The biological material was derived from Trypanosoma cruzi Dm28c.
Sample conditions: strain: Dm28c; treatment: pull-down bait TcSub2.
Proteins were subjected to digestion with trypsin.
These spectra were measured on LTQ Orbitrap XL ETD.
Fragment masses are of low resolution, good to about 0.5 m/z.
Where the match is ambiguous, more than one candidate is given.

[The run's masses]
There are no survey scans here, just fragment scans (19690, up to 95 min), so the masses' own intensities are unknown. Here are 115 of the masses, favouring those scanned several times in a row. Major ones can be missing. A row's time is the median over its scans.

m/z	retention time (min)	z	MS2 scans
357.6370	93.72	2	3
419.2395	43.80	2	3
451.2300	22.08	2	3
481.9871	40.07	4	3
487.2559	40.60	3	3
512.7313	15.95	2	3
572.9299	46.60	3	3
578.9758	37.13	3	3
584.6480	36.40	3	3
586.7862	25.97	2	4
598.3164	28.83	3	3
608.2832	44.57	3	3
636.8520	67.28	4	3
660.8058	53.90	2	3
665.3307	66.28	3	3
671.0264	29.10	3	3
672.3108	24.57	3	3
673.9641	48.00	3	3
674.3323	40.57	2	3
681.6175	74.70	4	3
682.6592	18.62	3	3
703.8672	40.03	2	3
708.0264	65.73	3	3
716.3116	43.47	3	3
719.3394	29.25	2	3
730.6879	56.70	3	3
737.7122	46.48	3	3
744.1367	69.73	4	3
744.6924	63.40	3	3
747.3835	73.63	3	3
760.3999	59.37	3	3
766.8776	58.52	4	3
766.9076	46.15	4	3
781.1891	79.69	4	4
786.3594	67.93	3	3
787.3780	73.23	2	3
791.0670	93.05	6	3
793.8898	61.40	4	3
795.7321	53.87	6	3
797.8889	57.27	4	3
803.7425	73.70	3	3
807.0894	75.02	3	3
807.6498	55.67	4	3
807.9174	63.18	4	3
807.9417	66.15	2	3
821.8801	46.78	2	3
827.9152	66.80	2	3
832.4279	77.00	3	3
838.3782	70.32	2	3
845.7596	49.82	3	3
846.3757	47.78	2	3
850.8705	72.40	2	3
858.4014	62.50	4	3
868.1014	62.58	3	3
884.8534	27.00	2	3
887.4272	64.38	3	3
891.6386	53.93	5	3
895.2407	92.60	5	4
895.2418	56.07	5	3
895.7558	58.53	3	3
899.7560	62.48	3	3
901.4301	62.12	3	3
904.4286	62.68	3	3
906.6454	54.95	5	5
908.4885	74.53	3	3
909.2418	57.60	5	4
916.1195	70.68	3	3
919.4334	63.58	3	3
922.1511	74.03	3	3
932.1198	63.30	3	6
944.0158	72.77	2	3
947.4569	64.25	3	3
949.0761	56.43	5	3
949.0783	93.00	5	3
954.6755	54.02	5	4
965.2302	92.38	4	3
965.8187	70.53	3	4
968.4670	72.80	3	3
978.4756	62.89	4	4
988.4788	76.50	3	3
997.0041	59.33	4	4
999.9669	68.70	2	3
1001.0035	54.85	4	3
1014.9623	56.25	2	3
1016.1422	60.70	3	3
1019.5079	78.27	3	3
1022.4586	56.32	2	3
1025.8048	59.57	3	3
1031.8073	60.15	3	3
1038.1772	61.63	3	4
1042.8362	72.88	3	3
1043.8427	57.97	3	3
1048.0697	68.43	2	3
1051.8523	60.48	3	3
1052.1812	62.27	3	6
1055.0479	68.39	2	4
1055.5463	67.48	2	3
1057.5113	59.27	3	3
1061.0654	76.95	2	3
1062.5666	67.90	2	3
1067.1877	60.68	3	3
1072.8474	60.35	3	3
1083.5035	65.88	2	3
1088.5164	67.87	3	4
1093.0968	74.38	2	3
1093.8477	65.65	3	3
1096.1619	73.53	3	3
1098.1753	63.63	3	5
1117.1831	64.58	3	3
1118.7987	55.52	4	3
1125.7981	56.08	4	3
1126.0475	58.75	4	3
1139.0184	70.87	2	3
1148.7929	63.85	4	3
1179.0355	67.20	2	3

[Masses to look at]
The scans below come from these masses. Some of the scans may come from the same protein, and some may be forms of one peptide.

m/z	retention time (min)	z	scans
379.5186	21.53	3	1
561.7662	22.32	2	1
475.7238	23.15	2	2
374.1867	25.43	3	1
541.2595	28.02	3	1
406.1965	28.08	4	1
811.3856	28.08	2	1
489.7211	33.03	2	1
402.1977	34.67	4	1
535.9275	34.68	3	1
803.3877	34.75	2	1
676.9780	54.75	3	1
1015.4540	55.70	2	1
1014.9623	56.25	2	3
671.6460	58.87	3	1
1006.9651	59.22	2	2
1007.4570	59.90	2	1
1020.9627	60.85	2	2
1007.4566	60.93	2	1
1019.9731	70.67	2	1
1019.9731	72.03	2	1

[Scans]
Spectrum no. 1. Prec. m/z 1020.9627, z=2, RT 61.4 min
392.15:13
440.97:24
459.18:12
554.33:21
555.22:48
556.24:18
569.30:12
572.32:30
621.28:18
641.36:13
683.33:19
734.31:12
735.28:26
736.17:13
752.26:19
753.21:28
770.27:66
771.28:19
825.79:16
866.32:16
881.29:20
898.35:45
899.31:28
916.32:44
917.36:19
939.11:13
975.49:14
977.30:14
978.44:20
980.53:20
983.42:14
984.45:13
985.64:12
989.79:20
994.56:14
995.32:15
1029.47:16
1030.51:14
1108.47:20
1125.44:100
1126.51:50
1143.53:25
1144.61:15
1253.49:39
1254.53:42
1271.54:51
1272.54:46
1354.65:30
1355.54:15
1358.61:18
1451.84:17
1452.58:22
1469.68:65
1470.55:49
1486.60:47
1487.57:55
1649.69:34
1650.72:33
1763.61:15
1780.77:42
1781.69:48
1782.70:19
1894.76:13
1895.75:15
Fragment matches: 392.15 -> y3 | 555.22 -> y4 | 683.33 -> y5 | 770.27 -> y6 | 898.35 -> y7 | 1125.44 -> y9 | 1253.49 -> y10 | 1354.65 -> y11 | 1469.68 -> y12 | 459.18 -> b4 | 572.32 -> b5 | 916.32 -> b8 | 1029.47 -> b9 | 1143.53 -> b10 | 1271.54 -> b11 | 1358.61 -> b12 | 1486.60 -> b13 | 1649.69 -> b14 | 1780.77 -> b15 | 1894.76 -> b16 | 752.26 -> y6-H2O | 753.21 -> y6-NH3 | 881.29 -> y7-NH3 | 995.32 -> y8-NH3 | 1108.47 -> y9-NH3 | 1452.58 -> y12-NH3 | 554.33 -> b5-H2O | 1254.53 -> b11-NH3 | 556.24 -> y4 M+1 | 771.28 -> y6 M+1 | 899.31 -> y7 M+1 | 917.36 -> b8 M+1 | 1126.51 -> y9 M+1 | 1144.61 -> b10 M+1 | 1272.54 -> b11 M+1 | 1355.54 -> y11 M+1 | 1470.55 -> y12 M+1 | 1650.72 -> b14 M+1 | 1781.69 -> b15 M+1 | 1895.75 -> b16 M+1
What it could be:
#1 ELTDIS[+27.9949]TQLNQSQYMNQ - 60%
#2 ELTDIST[+27.9949]QLNQSQYMNQ - 30%
The doubt is over which residue is modified.
Protein: RNA helicase (TCDM_04204, V5B1V6)

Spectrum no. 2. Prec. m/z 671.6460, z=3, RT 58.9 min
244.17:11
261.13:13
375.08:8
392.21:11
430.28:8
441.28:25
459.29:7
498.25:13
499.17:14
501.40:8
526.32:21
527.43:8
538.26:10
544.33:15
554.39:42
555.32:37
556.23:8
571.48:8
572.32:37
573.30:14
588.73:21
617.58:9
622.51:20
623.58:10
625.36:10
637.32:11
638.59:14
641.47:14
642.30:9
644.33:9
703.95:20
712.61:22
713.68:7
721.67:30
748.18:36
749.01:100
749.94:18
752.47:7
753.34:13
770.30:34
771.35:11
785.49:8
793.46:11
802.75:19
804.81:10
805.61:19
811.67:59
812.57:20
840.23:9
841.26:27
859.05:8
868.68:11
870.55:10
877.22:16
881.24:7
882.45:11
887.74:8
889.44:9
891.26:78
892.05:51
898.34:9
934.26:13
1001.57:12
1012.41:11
Fragment matches: 261.13 -> y2 | 392.21 -> y3 | 770.30 -> y6 | 898.34 -> y7 | 1012.41 -> y8 | 459.29 -> b4 | 572.32 -> b5 | 1001.57 -> b9 | 501.40 -> b9++ | 622.51 -> b11++ | 811.67 -> b14++ | 877.22 -> b15++ | 934.26 -> b16++ | 244.17 -> y2-NH3 | 375.08 -> y3-NH3 | 538.26 -> y4-NH3 | 752.47 -> y6-H2O | 753.34 -> y6-NH3 | 881.24 -> y7-NH3 | 441.28 -> b4-H2O | 554.39 -> b5-H2O or y9-H2O++ | 573.30 -> b5 M+1 | 771.35 -> y6 M+1
What it could be:
#1 ELTDISTQLNQSQYMNQ - 99%
Protein: RNA helicase (TCDM_04204, V5B1V6)

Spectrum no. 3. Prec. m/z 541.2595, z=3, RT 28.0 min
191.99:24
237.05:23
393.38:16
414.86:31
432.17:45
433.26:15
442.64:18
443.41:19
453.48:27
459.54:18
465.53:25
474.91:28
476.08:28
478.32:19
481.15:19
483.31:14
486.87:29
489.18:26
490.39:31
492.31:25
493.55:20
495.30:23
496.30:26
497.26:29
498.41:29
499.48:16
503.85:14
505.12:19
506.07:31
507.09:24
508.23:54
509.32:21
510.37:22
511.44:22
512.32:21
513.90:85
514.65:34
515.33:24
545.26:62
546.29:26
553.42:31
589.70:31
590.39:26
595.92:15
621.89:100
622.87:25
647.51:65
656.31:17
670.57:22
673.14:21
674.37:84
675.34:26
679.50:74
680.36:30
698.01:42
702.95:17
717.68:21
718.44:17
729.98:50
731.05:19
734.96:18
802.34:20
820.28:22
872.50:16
Fragment matches: 432.17 -> y3 | 545.26 -> y4 | 674.37 -> y5 | 802.34 -> y6 | 553.42 -> y9++ | 621.89 -> y10++ | 414.86 -> y10+++ | 679.50 -> y11++ | 729.98 -> y12++ | 673.14 -> b6 | 820.28 -> b7 | 474.91 -> b8++ | 595.92 -> b10++ | 656.31 -> y5-H2O | 237.05 -> a2 | 433.26 -> y3 M+1 | 546.29 -> y4 M+1 | 675.34 -> y5 M+1
What it could be:
#1 YTDHGVM[+15.9949]KELQER - 99%
Protein: RNA helicase (TCDM_04204, V5B1V6)

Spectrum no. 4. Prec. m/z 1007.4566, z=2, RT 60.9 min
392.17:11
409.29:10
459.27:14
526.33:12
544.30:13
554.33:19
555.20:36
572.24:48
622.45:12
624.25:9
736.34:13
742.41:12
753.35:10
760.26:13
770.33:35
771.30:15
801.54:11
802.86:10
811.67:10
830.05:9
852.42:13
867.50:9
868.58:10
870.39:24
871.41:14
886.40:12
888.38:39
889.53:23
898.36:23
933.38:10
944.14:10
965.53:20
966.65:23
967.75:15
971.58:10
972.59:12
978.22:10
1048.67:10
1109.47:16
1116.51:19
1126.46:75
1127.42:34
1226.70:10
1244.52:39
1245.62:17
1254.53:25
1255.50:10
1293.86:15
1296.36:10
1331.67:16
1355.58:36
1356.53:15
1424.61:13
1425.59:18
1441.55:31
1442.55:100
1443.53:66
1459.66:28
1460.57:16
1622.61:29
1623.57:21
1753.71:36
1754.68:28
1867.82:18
Against scan 2, this peptide measures about 0.98 Da heavier. Shared peaks include scan 2's b4, b5, y3, y6 and y7.
Fragment matches: 392.17 -> y3 | 555.20 -> y4 | 770.33 -> y6 | 898.36 -> y7 | 1126.46 -> y9 | 1254.53 -> y10 | 1355.58 -> y11 | 1442.55 -> y12 | 459.27 -> b4 | 572.24 -> b5 | 760.26 -> b7 | 888.38 -> b8 | 1116.51 -> b10 | 1244.52 -> b11 | 1331.67 -> b12 | 1459.66 -> b13 | 1622.61 -> b14 | 1753.71 -> b15 | 1867.82 -> b16 | 753.35 -> y6-NH3 | 1109.47 -> y9-NH3 | 1424.61 -> y12-H2O | 1425.59 -> y12-NH3 | 554.33 -> b5-H2O | 742.41 -> b7-H2O | 870.39 -> b8-H2O | 544.30 -> a5 | 771.30 -> y6 M+1 | 889.53 -> b8 M+1 | 1127.42 -> y9 M+1 | 1245.62 -> b11 M+1 | 1255.50 -> y10 M+1 | 1356.53 -> y11 M+1 | 1443.53 -> y12 M+1 | 1460.57 -> b13 M+1 | 1623.57 -> b14 M+1
What it could be:
#1 ELTDISTQLN[+0.9840]QSQYMNQ - 95%
Protein: RNA helicase (TCDM_04204, V5B1V6)

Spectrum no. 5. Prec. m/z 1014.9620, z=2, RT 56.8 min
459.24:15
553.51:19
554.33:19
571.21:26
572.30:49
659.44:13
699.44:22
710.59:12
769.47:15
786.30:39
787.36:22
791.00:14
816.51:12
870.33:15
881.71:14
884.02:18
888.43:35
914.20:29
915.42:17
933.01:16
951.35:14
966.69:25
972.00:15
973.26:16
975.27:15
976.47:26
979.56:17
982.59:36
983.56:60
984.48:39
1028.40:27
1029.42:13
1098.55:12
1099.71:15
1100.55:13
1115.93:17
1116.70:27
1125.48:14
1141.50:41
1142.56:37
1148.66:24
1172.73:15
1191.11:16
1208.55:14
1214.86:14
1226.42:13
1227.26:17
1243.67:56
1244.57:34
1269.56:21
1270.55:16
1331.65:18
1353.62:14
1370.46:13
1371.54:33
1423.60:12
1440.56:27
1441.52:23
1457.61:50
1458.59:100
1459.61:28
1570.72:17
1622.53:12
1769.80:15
Compared with scan 2, this peptide measures about 15.99 Da heavier. The peaks in common include that scan's b4 and b5. Moved by the same mass: scan 2's y6 to 786.30, y8 to 1028.40.
Fragment matches: 571.21 -> y4 | 786.30 -> y6 | 1028.40 -> y8 | 1141.50 -> y9 | 1269.56 -> y10 | 1370.46 -> y11 | 1457.61 -> y12 | 1570.72 -> y13 | 459.24 -> b4 | 572.30 -> b5 | 659.44 -> b6 | 888.43 -> b8 | 1243.67 -> b11 | 1458.59 -> b13 | 1353.62 -> y11-NH3 | 1440.56 -> y12-NH3 | 1769.80 -> y15-NH3 | 554.33 -> b5-H2O | 870.33 -> b8-H2O | 983.56 -> b9-H2O | 1098.55 -> b10-NH3 | 787.36 -> y6 M+1 | 984.48 -> b9-H2O M+1 | 1029.42 -> y8 M+1 | 1142.56 -> y9 M+1 | 1244.57 -> b11 M+1 | 1270.55 -> y10 M+1 | 1441.52 -> y12-NH3 M+1 | 1459.61 -> b13 M+1
What it could be:
#1 ELTDISTQLNQSQYM[+15.9949]NQ - 99%
Protein: RNA helicase (TCDM_04204, V5B1V6)

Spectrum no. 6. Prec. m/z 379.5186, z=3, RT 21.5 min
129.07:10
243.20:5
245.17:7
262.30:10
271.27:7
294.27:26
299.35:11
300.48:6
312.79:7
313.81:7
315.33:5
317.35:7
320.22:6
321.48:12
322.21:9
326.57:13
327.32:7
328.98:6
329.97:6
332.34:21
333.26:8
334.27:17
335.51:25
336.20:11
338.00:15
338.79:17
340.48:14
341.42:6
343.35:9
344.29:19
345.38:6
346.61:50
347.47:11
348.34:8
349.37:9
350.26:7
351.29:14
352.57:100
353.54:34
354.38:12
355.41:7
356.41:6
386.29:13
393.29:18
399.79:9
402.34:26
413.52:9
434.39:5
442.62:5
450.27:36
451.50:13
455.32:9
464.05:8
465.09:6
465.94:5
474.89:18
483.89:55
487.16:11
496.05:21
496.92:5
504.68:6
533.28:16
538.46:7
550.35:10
Fragment matches: 393.29 -> y3 | 450.27 -> y4 | 402.34 -> y7++ | 483.89 -> y8++ | 334.27 -> b2 | 550.35 -> b4 | 344.29 -> b5++ | 496.05 -> b8++ | 294.27 -> y2 or y5++
What it could be:
#1 [+42.0106]-KYTDHGVM[+15.9949]K - 80%
Protein: RNA helicase (TCDM_04204, V5B1V6), if the peptide is right

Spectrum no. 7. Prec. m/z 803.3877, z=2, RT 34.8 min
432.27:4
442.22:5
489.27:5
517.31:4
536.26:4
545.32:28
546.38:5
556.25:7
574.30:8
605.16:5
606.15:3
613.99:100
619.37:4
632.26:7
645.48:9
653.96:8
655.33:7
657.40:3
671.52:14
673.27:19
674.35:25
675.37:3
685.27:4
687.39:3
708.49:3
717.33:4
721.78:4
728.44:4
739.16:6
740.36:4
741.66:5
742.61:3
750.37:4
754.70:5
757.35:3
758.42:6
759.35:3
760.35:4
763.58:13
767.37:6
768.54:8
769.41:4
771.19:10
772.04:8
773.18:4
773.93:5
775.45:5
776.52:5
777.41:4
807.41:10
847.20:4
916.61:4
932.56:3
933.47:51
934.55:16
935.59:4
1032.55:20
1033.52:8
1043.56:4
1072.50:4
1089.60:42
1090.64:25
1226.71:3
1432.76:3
Against scan 3, the neutral mass is about 16.00 Da lighter. The peaks in common include that scan's b6, y3, y4 and y5. Moved by the same mass, divided by the ion's charge: that scan's y10++ to 613.99, y11++ to 671.52.
Fragment matches: 432.27 -> y3 | 545.32 -> y4 | 674.35 -> y5 | 933.47 -> y7 | 1032.55 -> y8 | 1089.60 -> y9 | 1226.71 -> y10 | 613.99 -> y10++ | 671.52 -> y11++ | 574.30 -> b5 | 673.27 -> b6 | 932.56 -> b8 | 657.40 -> y5-NH3 | 1072.50 -> y9-NH3 | 556.25 -> b5-H2O | 655.33 -> b6-H2O | 1043.56 -> b9-H2O | 489.27 -> a4 | 675.37 -> y5 M+1 | 934.55 -> y7 M+1 | 1033.52 -> y8 M+1 | 1090.64 -> y9 M+1
What it could be:
#1 YTDHGVMKELQER - 99%
Protein: RNA helicase (TCDM_04204, V5B1V6)

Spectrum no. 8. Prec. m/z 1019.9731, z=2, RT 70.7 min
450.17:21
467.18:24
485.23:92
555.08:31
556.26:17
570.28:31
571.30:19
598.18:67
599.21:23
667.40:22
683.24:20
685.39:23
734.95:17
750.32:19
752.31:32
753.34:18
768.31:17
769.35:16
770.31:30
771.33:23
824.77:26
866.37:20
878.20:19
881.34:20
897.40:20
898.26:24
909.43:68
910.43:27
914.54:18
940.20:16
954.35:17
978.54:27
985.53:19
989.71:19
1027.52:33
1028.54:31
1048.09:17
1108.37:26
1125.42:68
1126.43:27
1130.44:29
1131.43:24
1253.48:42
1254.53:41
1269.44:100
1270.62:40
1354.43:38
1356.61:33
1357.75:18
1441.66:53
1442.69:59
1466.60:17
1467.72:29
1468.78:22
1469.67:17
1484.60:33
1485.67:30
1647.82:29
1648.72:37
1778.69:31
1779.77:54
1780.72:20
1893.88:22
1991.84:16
Compared with scan 2, this peptide measures about 26.02 Da heavier. Shared peaks include scan 2's y6 and y7. Shifted by that mass: that scan's b4 to 485.23, b5 to 598.18, b9 to 1027.52.
Fragment matches: 555.08 -> y4 | 683.24 -> y5 | 770.31 -> y6 | 898.26 -> y7 | 1125.42 -> y9 | 1253.48 -> y10 | 1354.43 -> y11 | 1441.66 -> y12 | 485.23 -> b4 | 598.18 -> b5 | 685.39 -> b6 | 914.54 -> b8 | 1027.52 -> b9 | 1269.44 -> b11 | 1356.61 -> b12 | 1484.60 -> b13 | 1647.82 -> b14 | 1778.69 -> b15 | 881.34 -> y7-NH3 | 1108.37 -> y9-NH3 | 467.18 -> b4-H2O | 667.40 -> b6-H2O | 768.31 -> b7-H2O | 897.40 -> b8-NH3 | 1466.60 -> b13-H2O | 1467.72 -> b13-NH3 | 570.28 -> a5 | 599.21 -> b5 M+1 | 1126.43 -> y9 M+1 | 1254.53 -> y10 M+1 | 1270.62 -> b11 M+1 | 1357.75 -> b12 M+1 | 1442.69 -> y12 M+1 | 1468.78 -> b13-NH3 M+1 | 1485.67 -> b13 M+1
What it could be:
#1 [+26.0157]-ELTDISTQLNQSQYMNQ - 85%
Protein: RNA helicase (TCDM_04204, V5B1V6)

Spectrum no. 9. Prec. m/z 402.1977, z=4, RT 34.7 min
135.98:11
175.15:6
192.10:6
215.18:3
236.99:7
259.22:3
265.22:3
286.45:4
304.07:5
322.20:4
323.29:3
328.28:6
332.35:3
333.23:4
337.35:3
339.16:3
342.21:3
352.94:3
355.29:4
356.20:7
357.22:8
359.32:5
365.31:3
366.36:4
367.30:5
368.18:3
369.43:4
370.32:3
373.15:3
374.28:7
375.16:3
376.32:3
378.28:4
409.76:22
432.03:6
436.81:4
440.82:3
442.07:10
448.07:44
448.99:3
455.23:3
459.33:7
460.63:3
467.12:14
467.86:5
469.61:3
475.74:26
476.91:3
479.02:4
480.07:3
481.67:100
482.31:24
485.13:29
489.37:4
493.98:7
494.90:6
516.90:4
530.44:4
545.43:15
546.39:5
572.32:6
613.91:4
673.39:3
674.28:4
Relative to scan 3, the neutral mass is about 15.99 Da lighter. Recurring here: scan 3's b6 and y5. Shifted by that mass, divided by the ion's charge: scan 3's y10+++ to 409.76.
Fragment matches: 175.15 -> y1 | 304.07 -> y2 | 674.28 -> y5 | 409.76 -> y10+++ | 448.07 -> y11+++ | 481.67 -> y12+++ | 265.22 -> b2 | 673.39 -> b6 | 442.07 -> y11-H2O+++ | 475.74 -> y12-H2O+++ | 467.12 -> y7++ or b8++ | 545.43 -> y4 or y9++ | 135.98 -> Imm-Y
What it could be:
#1 YTDHGVMKELQER - 99%
Protein: RNA helicase (TCDM_04204, V5B1V6)

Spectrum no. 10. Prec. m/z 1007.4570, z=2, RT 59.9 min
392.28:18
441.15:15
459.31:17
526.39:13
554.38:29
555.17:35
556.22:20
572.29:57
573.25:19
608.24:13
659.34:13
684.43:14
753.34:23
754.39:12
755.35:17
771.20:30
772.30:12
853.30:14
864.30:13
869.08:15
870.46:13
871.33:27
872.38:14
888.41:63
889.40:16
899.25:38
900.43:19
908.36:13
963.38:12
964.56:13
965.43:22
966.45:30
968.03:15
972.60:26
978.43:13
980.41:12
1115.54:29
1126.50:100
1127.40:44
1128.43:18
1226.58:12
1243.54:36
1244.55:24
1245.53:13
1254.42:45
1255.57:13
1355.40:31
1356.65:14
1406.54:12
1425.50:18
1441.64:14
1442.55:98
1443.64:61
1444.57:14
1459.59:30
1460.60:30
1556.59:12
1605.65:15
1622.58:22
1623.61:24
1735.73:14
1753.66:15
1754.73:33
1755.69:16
Same precursor as scan 4. A modification may sit on another residue here, which would move the fragments between the two sites. The peaks in common include scan 4's b14, b15, y3, y4, y9, y10, y11 and y12.
Fragment matches: 392.28 -> y3 | 555.17 -> y4 | 684.43 -> y5 | 771.20 -> y6 | 899.25 -> y7 | 1126.50 -> y9 | 1254.42 -> y10 | 1355.40 -> y11 | 1442.55 -> y12 | 459.31 -> b4 | 572.29 -> b5 | 659.34 -> b6 | 888.41 -> b8 | 1115.54 -> b10 | 1243.54 -> b11 | 1459.59 -> b13 | 1622.58 -> b14 | 1753.66 -> b15 | 1425.50 -> y12-NH3 | 441.15 -> b4-H2O | 554.38 -> b5-H2O | 870.46 -> b8-H2O | 871.33 -> b8-NH3 | 1226.58 -> b11-NH3 | 1441.64 -> b13-H2O | 1605.65 -> b14-NH3 | 1735.73 -> b15-H2O | 573.25 -> b5 M+1 | 772.30 -> y6 M+1 | 872.38 -> b8-NH3 M+1 | 889.40 -> b8 M+1 | 900.43 -> y7 M+1 | 1127.40 -> y9 M+1 | 1244.55 -> b11 M+1 | 1255.57 -> y10 M+1 | 1443.64 -> y12 M+1 | 1460.60 -> b13 M+1 | 1623.61 -> b14 M+1
What it could be:
#1 ELTDISTQLNQSQ[+0.9840]YMNQ - 98%
Protein: RNA helicase (TCDM_04204, V5B1V6)

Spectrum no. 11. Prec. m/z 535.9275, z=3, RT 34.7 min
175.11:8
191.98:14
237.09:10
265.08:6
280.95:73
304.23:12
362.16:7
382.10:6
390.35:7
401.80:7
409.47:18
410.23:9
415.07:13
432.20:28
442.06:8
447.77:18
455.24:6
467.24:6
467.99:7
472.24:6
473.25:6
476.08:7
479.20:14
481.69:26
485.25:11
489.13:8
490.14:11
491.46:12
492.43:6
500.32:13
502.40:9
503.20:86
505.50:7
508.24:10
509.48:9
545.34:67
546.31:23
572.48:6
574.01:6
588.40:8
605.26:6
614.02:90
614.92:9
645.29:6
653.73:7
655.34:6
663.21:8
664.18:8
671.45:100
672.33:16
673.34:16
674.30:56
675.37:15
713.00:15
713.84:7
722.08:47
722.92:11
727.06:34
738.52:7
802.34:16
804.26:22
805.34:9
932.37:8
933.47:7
The same neutral mass as scan 7, at another charge and at about the same time. The peaks in common include that scan's b5, b6, b8, y3, y4, y5, y10++ and y11++.
Fragment matches: 175.11 -> y1 | 304.23 -> y2 | 432.20 -> y3 | 545.34 -> y4 | 674.30 -> y5 | 802.34 -> y6 | 401.80 -> y6++ | 614.02 -> y10++ | 671.45 -> y11++ | 722.08 -> y12++ | 481.69 -> y12+++ | 265.08 -> b2 | 574.01 -> b5 | 673.34 -> b6 | 804.26 -> b7 | 932.37 -> b8 | 713.00 -> y12-H2O++ | 362.16 -> b3-H2O | 655.34 -> b6-H2O | 237.09 -> a2 | 546.31 -> y4 M+1 | 675.37 -> y5 M+1 | 805.34 -> b7 M+1
What it could be:
#1 YTDHGVMKELQER - 99%
Protein: RNA helicase (TCDM_04204, V5B1V6)

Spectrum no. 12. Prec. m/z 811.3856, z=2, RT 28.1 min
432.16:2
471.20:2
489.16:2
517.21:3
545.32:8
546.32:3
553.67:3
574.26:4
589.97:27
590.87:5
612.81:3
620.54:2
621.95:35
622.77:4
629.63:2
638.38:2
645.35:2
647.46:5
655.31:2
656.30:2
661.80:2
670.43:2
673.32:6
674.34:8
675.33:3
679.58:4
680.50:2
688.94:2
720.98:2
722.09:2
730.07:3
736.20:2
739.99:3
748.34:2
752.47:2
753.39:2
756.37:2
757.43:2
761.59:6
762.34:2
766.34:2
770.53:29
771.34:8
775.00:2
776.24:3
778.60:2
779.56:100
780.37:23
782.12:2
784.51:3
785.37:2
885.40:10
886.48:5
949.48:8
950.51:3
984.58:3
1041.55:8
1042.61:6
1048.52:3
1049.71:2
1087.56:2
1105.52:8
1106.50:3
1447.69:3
Same neutral mass as scan 3, in a different charge state and at about the same time. Recurring here: scan 3's b6, y4, y5, y10++, y11++ and y12++.
Fragment matches: 545.32 -> y4 | 674.34 -> y5 | 949.48 -> y7 | 1048.52 -> y8 | 1105.52 -> y9 | 621.95 -> y10++ | 679.58 -> y11++ | 730.07 -> y12++ | 517.21 -> b4 | 574.26 -> b5 | 673.32 -> b6 | 1447.69 -> b12 | 784.51 -> y6-H2O | 655.31 -> b6-H2O | 645.35 -> a6 | 675.33 -> y5 M+1 | 950.51 -> y7 M+1 | 1049.71 -> y8 M+1 | 1106.50 -> y9 M+1
What it could be:
#1 YTDHGVM[+15.9949]KELQER - 99%
Protein: RNA helicase (TCDM_04204, V5B1V6)

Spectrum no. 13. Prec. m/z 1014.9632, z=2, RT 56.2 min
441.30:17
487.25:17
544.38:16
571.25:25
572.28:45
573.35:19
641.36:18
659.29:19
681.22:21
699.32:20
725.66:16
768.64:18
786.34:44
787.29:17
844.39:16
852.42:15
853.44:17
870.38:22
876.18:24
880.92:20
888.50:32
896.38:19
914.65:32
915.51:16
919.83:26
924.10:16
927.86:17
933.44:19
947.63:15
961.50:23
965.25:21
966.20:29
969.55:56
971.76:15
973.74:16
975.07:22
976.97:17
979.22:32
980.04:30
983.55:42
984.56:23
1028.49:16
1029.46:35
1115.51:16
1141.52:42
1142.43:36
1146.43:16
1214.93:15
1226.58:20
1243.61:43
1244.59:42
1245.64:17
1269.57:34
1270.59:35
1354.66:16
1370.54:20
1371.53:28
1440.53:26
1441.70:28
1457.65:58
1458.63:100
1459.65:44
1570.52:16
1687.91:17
The same precursor as scan 5. Recurring here: scan 5's b13, y4, y6, y8, y9, y10, y11 and y12.
Fragment matches: 571.25 -> y4 | 699.32 -> y5 | 786.34 -> y6 | 1028.49 -> y8 | 1141.52 -> y9 | 1269.57 -> y10 | 1370.54 -> y11 | 1457.65 -> y12 | 572.28 -> b5 | 659.29 -> b6 | 888.50 -> b8 | 1115.51 -> b10 | 1243.61 -> b11 | 1458.63 -> b13 | 681.22 -> y5-H2O | 896.38 -> y7-H2O | 441.30 -> b4-H2O | 641.36 -> b6-H2O | 870.38 -> b8-H2O | 983.55 -> b9-H2O | 1226.58 -> b11-NH3 | 1441.70 -> b13-NH3 | 544.38 -> a5 | 573.35 -> b5 M+1 | 787.29 -> y6 M+1 | 1142.43 -> y9 M+1 | 1244.59 -> b11 M+1 | 1270.59 -> y10 M+1 | 1459.65 -> b13 M+1
What it could be:
#1 ELTDISTQLNQSQYM[+15.9949]NQ - 99%
Protein: RNA helicase (TCDM_04204, V5B1V6)

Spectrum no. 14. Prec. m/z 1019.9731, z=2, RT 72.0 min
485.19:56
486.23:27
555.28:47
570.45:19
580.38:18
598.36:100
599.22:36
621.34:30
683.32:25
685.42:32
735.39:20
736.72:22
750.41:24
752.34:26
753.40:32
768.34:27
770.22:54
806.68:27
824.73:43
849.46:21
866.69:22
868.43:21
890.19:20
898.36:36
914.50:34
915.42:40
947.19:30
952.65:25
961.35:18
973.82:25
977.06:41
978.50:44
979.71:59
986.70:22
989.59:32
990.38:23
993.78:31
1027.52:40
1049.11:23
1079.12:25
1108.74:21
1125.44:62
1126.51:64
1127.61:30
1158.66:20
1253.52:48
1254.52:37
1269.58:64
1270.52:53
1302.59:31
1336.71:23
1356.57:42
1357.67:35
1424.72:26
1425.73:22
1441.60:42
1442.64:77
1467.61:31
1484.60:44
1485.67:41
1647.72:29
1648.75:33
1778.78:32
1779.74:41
Same precursor as scan 8. The peaks in common include scan 8's b15, y4, y5, y6, y7, y9, y10 and y12.
Fragment matches: 555.28 -> y4 | 683.32 -> y5 | 770.22 -> y6 | 898.36 -> y7 | 1125.44 -> y9 | 1253.52 -> y10 | 1441.60 -> y12 | 485.19 -> b4 | 598.36 -> b5 | 685.42 -> b6 | 914.50 -> b8 | 1027.52 -> b9 | 1269.58 -> b11 | 1356.57 -> b12 | 1484.60 -> b13 | 1647.72 -> b14 | 1778.78 -> b15 | 752.34 -> y6-H2O | 580.38 -> b5-H2O | 768.34 -> b7-H2O | 599.22 -> b5 M+1 | 1254.52 -> y10 M+1 | 1270.52 -> b11 M+1 | 1357.67 -> b12 M+1 | 1485.67 -> b13 M+1 | 1648.75 -> b14 M+1 | 1779.74 -> b15 M+1
What it could be:
#1 [+26.0157]-ELTDISTQLNQSQYMNQ - 85%
Protein: RNA helicase (TCDM_04204, V5B1V6)

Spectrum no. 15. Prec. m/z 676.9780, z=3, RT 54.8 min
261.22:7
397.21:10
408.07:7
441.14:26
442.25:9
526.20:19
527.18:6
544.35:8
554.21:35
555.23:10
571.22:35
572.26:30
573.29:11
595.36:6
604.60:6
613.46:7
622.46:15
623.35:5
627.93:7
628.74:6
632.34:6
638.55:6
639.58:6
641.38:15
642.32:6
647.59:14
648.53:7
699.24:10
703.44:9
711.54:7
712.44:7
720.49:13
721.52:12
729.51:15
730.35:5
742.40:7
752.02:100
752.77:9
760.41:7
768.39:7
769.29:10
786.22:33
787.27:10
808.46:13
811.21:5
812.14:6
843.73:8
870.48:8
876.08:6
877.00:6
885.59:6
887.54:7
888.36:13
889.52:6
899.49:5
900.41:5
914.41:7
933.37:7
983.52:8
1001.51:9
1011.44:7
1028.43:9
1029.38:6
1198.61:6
The same neutral mass as scan 13, at another charge. Shared peaks include scan 13's b8, y4, y5, y6 and y8.
Fragment matches: 261.22 -> y2 | 408.07 -> y3 | 571.22 -> y4 | 699.24 -> y5 | 786.22 -> y6 | 914.41 -> y7 | 1028.43 -> y8 | 760.41 -> b7 | 888.36 -> b8 | 1001.51 -> b9 | 622.46 -> b11++ | 769.29 -> y6-NH3 | 441.14 -> b4-H2O | 641.38 -> b6-H2O | 742.40 -> b7-H2O | 870.48 -> b8-H2O | 983.52 -> b9-H2O | 544.35 -> a5 | 554.21 -> b5-H2O or y4-NH3 | 442.25 -> b4-H2O M+1 | 642.32 -> b6-H2O M+1 | 787.27 -> y6 M+1 | 889.52 -> b8 M+1 | 1029.38 -> y8 M+1
What it could be:
#1 ELTDISTQLNQSQYM[+15.9949]NQ - 99%
Protein: RNA helicase (TCDM_04204, V5B1V6)

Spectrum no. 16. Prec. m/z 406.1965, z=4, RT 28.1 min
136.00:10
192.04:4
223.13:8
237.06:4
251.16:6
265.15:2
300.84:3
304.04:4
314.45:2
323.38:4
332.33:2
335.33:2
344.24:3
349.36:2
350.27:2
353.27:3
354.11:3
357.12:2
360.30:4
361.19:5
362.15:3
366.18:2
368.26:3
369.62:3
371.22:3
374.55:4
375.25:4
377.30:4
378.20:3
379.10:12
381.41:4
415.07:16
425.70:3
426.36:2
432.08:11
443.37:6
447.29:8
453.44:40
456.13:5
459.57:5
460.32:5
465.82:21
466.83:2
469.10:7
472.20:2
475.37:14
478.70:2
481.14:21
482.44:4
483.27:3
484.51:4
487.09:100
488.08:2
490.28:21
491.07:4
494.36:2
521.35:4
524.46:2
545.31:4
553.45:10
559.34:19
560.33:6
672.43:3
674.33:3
Same neutral mass as scan 3, in a different charge state and at about the same time. The peaks in common include that scan's y3, y4, y5 and y9++.
Fragment matches: 432.08 -> y3 | 545.31 -> y4 | 674.33 -> y5 | 475.37 -> y7++ | 553.45 -> y9++ | 453.44 -> y11+++ | 487.09 -> y12+++ | 265.15 -> b2 | 465.82 -> b8-H2O++ | 415.07 -> y10+++ or y3-NH3 | 136.00 -> Imm-Y
What it could be:
#1 YTDHGVM[+15.9949]KELQER - 99%
Protein: RNA helicase (TCDM_04204, V5B1V6)

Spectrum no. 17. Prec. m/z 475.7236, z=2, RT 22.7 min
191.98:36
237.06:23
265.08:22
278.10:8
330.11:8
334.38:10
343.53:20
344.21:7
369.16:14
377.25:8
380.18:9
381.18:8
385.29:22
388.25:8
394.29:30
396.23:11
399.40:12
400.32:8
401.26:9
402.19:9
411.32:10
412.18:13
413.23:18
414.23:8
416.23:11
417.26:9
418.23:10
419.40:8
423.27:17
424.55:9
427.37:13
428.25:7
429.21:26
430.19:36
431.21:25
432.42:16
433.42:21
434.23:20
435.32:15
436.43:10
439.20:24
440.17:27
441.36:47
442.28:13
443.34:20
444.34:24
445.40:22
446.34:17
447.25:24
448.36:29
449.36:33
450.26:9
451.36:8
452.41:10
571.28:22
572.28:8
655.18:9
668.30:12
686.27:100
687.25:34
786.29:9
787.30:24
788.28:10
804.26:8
Compared with scan 11, the neutral mass is about 655.33 Da lighter. Recurring here: that scan's b2 and b7. Shifted by that mass, divided by the ion's charge: scan 11's y12++ to 394.29 (y7++ here).
Fragment matches: 278.10 -> y2 | 377.25 -> y3 | 434.23 -> y4 | 571.28 -> y5 | 686.27 -> y6 | 787.30 -> y7 | 394.29 -> y7++ | 265.08 -> b2 | 380.18 -> b3 | 804.26 -> b7 | 668.30 -> y6-H2O | 786.29 -> b7-H2O | 237.06 -> a2 | 572.28 -> y5 M+1 | 687.25 -> y6 M+1 | 788.28 -> y7 M+1
What it could be:
#1 YTDHGVMK - 99%
Protein: RNA helicase (TCDM_04204, V5B1V6)

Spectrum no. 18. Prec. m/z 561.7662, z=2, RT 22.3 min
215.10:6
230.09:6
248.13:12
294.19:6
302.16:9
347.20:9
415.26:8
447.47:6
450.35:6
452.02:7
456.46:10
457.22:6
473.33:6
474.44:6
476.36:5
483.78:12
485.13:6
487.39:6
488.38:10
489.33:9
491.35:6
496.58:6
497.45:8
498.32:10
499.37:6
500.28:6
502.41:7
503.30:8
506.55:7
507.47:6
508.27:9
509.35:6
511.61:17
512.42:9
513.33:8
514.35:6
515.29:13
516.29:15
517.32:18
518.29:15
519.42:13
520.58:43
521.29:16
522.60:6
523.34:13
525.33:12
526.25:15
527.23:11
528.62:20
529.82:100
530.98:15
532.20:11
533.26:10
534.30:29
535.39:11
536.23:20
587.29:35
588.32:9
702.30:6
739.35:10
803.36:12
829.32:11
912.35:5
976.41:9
Fragment matches: 450.35 -> y4 | 587.29 -> y5 | 803.36 -> y7 | 483.78 -> y8++ | 536.23 -> b4 | 829.32 -> b7 | 976.41 -> b8 | 302.16 -> b2-H2O | 588.32 -> y5 M+1
What it could be:
#1 [+27.9949]-KYTDHGVM[+15.9949]K - 65%
#2 K[+27.9949]YTDHGVM[+15.9949]K - 20%
The doubt is over which residue is modified.
Protein: RNA helicase (TCDM_04204, V5B1V6)

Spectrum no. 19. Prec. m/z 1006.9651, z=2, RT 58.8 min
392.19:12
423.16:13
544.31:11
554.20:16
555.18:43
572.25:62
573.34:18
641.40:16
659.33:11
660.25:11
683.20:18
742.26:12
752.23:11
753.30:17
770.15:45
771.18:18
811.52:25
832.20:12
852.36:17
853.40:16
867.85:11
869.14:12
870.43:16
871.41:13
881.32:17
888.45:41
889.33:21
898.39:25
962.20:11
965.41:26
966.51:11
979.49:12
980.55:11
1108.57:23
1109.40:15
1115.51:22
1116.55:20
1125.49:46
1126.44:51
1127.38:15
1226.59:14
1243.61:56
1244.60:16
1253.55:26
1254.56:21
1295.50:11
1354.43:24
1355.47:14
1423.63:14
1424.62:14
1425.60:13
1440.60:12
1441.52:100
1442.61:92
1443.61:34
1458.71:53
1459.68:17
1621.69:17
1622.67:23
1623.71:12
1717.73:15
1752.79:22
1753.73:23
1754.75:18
The same neutral mass as scan 2, at another charge and at about the same time. Shared peaks include scan 2's b5, y3, y6 and y7.
Fragment matches: 392.19 -> y3 | 555.18 -> y4 | 683.20 -> y5 | 770.15 -> y6 | 898.39 -> y7 | 1125.49 -> y9 | 1253.55 -> y10 | 1441.52 -> y12 | 572.25 -> b5 | 659.33 -> b6 | 888.45 -> b8 | 1115.51 -> b10 | 1243.61 -> b11 | 1458.71 -> b13 | 1621.69 -> b14 | 1752.79 -> b15 | 752.23 -> y6-H2O | 753.30 -> y6-NH3 | 881.32 -> y7-NH3 | 1423.63 -> y12-H2O | 554.20 -> b5-H2O | 742.26 -> b7-H2O | 870.43 -> b8-H2O | 1226.59 -> b11-NH3 | 1440.60 -> b13-H2O | 544.31 -> a5 | 573.34 -> b5 M+1 | 771.18 -> y6 M+1 | 889.33 -> b8 M+1 | 1116.55 -> b10 M+1 | 1244.60 -> b11 M+1 | 1254.56 -> y10 M+1 | 1442.61 -> y12 M+1 | 1459.68 -> b13 M+1
What it could be:
#1 ELTDISTQLNQSQYMNQ - 99%
Protein: RNA helicase (TCDM_04204, V5B1V6)

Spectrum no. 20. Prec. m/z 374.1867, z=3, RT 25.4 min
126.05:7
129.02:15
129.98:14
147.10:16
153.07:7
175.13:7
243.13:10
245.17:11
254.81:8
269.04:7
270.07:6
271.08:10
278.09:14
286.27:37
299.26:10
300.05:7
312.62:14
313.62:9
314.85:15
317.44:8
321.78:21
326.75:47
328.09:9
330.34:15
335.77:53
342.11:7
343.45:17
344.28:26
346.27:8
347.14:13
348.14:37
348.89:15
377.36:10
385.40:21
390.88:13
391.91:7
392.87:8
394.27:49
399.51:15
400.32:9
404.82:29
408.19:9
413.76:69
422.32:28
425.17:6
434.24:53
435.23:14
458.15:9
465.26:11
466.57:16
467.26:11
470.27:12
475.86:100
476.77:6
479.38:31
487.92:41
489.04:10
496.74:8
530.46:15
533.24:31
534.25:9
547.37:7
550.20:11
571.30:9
Against scan 17, the neutral mass is about 170.11 Da heavier. The peaks in common include that scan's y2, y3, y4, y5 and y7++. Shifted by that mass: that scan's b3 to 550.20 (b4 here).
Fragment matches: 147.10 -> y1 | 278.09 -> y2 | 377.36 -> y3 | 434.24 -> y4 | 571.30 -> y5 | 286.27 -> y5++ | 394.27 -> y7++ | 475.86 -> y8++ | 550.20 -> b4 | 422.32 -> b7++ | 487.92 -> b8++
What it could be:
#1 [+42.0106]-KYTDHGVMK - 85%
Protein: RNA helicase (TCDM_04204, V5B1V6)

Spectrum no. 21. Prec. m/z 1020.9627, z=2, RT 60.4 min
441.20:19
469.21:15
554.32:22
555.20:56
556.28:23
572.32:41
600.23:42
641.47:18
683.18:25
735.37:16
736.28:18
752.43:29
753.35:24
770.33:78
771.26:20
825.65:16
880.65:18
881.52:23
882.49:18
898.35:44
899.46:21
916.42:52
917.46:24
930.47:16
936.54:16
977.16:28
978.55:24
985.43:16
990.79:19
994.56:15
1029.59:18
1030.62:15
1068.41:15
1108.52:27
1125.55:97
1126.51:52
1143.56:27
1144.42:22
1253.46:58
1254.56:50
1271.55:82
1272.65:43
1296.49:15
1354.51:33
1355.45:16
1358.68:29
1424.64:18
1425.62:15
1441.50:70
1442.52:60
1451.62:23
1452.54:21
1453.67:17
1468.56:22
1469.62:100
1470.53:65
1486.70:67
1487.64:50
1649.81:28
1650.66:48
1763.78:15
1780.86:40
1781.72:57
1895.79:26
Compared with scan 2, this peptide measures about 27.99 Da heavier. Shared peaks include that scan's b5, y6 and y7. Shifted by that mass: that scan's b9 to 1029.59.
Fragment matches: 555.20 -> y4 | 683.18 -> y5 | 770.33 -> y6 | 898.35 -> y7 | 1125.55 -> y9 | 1253.46 -> y10 | 1354.51 -> y11 | 1469.62 -> y12 | 572.32 -> b5 | 916.42 -> b8 | 1029.59 -> b9 | 1143.56 -> b10 | 1271.55 -> b11 | 1358.68 -> b12 | 1486.70 -> b13 | 1649.81 -> b14 | 1780.86 -> b15 | 1108.52 -> y9-NH3 | 1451.62 -> y12-H2O | 1781.72 -> y15-NH3 | 441.20 -> b4-H2O | 554.32 -> b5-H2O | 1763.78 -> b15-NH3 | 556.28 -> y4 M+1 | 771.26 -> y6 M+1 | 899.46 -> y7 M+1 | 917.46 -> b8 M+1 | 1126.51 -> y9 M+1 | 1144.42 -> b10 M+1 | 1254.56 -> y10 M+1 | 1272.65 -> b11 M+1 | 1355.45 -> y11 M+1 | 1452.54 -> y12-H2O M+1 | 1470.53 -> y12 M+1 | 1487.64 -> b13 M+1
What it could be:
#1 ELTDIS[+27.9949]TQLNQSQYMNQ - 50%
#2 ELTDIST[+27.9949]QLNQSQYMNQ - 20%
#3 [+27.9949]-ELTDISTQLNQSQYMNQ - 10%
The doubt is over which residue is modified.
Protein: RNA helicase (TCDM_04204, V5B1V6)

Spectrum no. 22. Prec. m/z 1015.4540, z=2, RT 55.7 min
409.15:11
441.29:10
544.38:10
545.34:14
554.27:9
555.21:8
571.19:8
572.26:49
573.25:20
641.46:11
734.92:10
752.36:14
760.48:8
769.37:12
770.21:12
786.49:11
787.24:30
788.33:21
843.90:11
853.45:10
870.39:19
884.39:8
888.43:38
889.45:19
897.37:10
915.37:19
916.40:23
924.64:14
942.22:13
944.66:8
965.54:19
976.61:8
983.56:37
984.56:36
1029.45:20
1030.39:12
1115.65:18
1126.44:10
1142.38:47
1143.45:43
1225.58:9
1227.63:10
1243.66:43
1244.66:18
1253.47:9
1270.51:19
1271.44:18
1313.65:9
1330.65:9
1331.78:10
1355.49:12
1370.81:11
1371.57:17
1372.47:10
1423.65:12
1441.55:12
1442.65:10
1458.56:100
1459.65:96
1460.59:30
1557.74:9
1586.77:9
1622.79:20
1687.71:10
Relative to scan 15, the neutral mass is about 0.98 Da heavier. Recurring here: scan 15's b7, b8 and y4.
Fragment matches: 571.19 -> y4 | 787.24 -> y6 | 915.37 -> y7 | 1029.45 -> y8 | 1142.38 -> y9 | 1270.51 -> y10 | 1371.57 -> y11 | 1458.56 -> y12 | 572.26 -> b5 | 760.48 -> b7 | 888.43 -> b8 | 1115.65 -> b10 | 1243.66 -> b11 | 1330.65 -> b12 | 1622.79 -> b14 | 769.37 -> y6-H2O | 897.37 -> y7-H2O | 1253.47 -> y10-NH3 | 554.27 -> b5-H2O | 870.39 -> b8-H2O | 983.56 -> b9-H2O | 1225.58 -> b11-H2O | 1313.65 -> b12-NH3 | 544.38 -> a5 | 573.25 -> b5 M+1 | 889.45 -> b8 M+1 | 1030.39 -> y8 M+1 | 1143.45 -> y9 M+1 | 1244.66 -> b11 M+1 | 1271.44 -> y10 M+1 | 1372.47 -> y11 M+1
What it could be:
#1 ELTDISTQLNQSQ[+0.9840]YM[+15.9949]NQ - 95%
Protein: RNA helicase (TCDM_04204, V5B1V6)

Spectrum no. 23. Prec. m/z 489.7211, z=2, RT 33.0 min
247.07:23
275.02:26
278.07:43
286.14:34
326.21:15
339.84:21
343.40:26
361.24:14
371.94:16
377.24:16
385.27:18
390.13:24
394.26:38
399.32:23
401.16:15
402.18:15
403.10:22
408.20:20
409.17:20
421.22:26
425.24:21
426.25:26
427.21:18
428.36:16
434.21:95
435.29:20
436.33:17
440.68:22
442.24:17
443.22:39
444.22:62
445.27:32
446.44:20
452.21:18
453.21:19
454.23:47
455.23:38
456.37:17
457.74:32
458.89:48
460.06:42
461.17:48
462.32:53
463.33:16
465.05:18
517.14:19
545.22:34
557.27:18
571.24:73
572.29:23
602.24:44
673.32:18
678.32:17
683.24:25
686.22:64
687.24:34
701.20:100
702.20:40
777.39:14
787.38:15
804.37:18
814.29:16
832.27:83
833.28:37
Relative to scan 17, the neutral mass is about 28.00 Da heavier. The peaks in common include scan 17's y2, y3, y4, y5, y6, y7 and y7++. Moved by the same mass: scan 17's b3 to 408.20, b7 to 832.27.
Fragment matches: 278.07 -> y2 | 377.24 -> y3 | 434.21 -> y4 | 571.24 -> y5 | 286.14 -> y5++ | 686.22 -> y6 | 787.38 -> y7 | 394.26 -> y7++ | 408.20 -> b3 | 545.22 -> b4 | 602.24 -> b5 | 701.20 -> b6 | 832.27 -> b7 | 275.02 -> b2-H2O | 390.13 -> b3-H2O | 683.24 -> b6-H2O | 814.29 -> b7-H2O | 435.29 -> y4 M+1 | 572.29 -> y5 M+1 | 687.24 -> y6 M+1 | 702.20 -> b6 M+1 | 833.28 -> b7 M+1
What it could be:
#1 [+27.9949]-YTDHGVMK - 90%
Protein: RNA helicase (TCDM_04204, V5B1V6)

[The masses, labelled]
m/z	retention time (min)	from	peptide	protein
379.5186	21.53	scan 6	[+42.0106]-KYTDHGVM[+15.9949]K (uncertain)	RNA helicase (V5B1V6), if the peptide is right
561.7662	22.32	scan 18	[+27.9949]-KYTDHGVM[+15.9949]K (site uncertain)	RNA helicase (V5B1V6)
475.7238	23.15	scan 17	YTDHGVMK	RNA helicase (V5B1V6)
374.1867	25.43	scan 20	[+42.0106]-KYTDHGVMK	RNA helicase (V5B1V6)
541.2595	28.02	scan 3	YTDHGVM[+15.9949]KELQER	RNA helicase (V5B1V6)
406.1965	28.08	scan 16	YTDHGVM[+15.9949]KELQER	RNA helicase (V5B1V6)
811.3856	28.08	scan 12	YTDHGVM[+15.9949]KELQER	RNA helicase (V5B1V6)
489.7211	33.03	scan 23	[+27.9949]-YTDHGVMK	RNA helicase (V5B1V6)
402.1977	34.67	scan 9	YTDHGVMKELQER	RNA helicase (V5B1V6)
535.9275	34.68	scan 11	YTDHGVMKELQER	RNA helicase (V5B1V6)
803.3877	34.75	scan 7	YTDHGVMKELQER	RNA helicase (V5B1V6)
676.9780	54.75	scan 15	ELTDISTQLNQSQYM[+15.9949]NQ	RNA helicase (V5B1V6)
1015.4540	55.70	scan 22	ELTDISTQLNQSQ[+0.9840]YM[+15.9949]NQ	RNA helicase (V5B1V6)
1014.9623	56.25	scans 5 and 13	ELTDISTQLNQSQYM[+15.9949]NQ	RNA helicase (V5B1V6)
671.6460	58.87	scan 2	ELTDISTQLNQSQYMNQ	RNA helicase (V5B1V6)
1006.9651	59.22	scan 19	ELTDISTQLNQSQYMNQ	RNA helicase (V5B1V6)
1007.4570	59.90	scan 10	ELTDISTQLNQSQ[+0.9840]YMNQ	RNA helicase (V5B1V6)
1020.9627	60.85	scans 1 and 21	ELTDIS[+27.9949]TQLNQSQYMNQ (site uncertain)	RNA helicase (V5B1V6)
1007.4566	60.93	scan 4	ELTDISTQLN[+0.9840]QSQYMNQ	RNA helicase (V5B1V6)
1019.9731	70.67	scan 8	[+26.0157]-ELTDISTQLNQSQYMNQ	RNA helicase (V5B1V6)
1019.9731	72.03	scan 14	[+26.0157]-ELTDISTQLNQSQYMNQ	RNA helicase (V5B1V6)

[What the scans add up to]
- Scans 1, 2, 3, 4, 5, 7, 8, 9, 10, 11, 12, 13, 14, 15, 16, 17, 18, 19, 20, 21, 22 and 23: 4 peptides of RNA helicase (TCDM_04204, V5B1V6). These scans cover residues 400-413 and 420-436 of its 436 residues. Scan 6 may belong here too.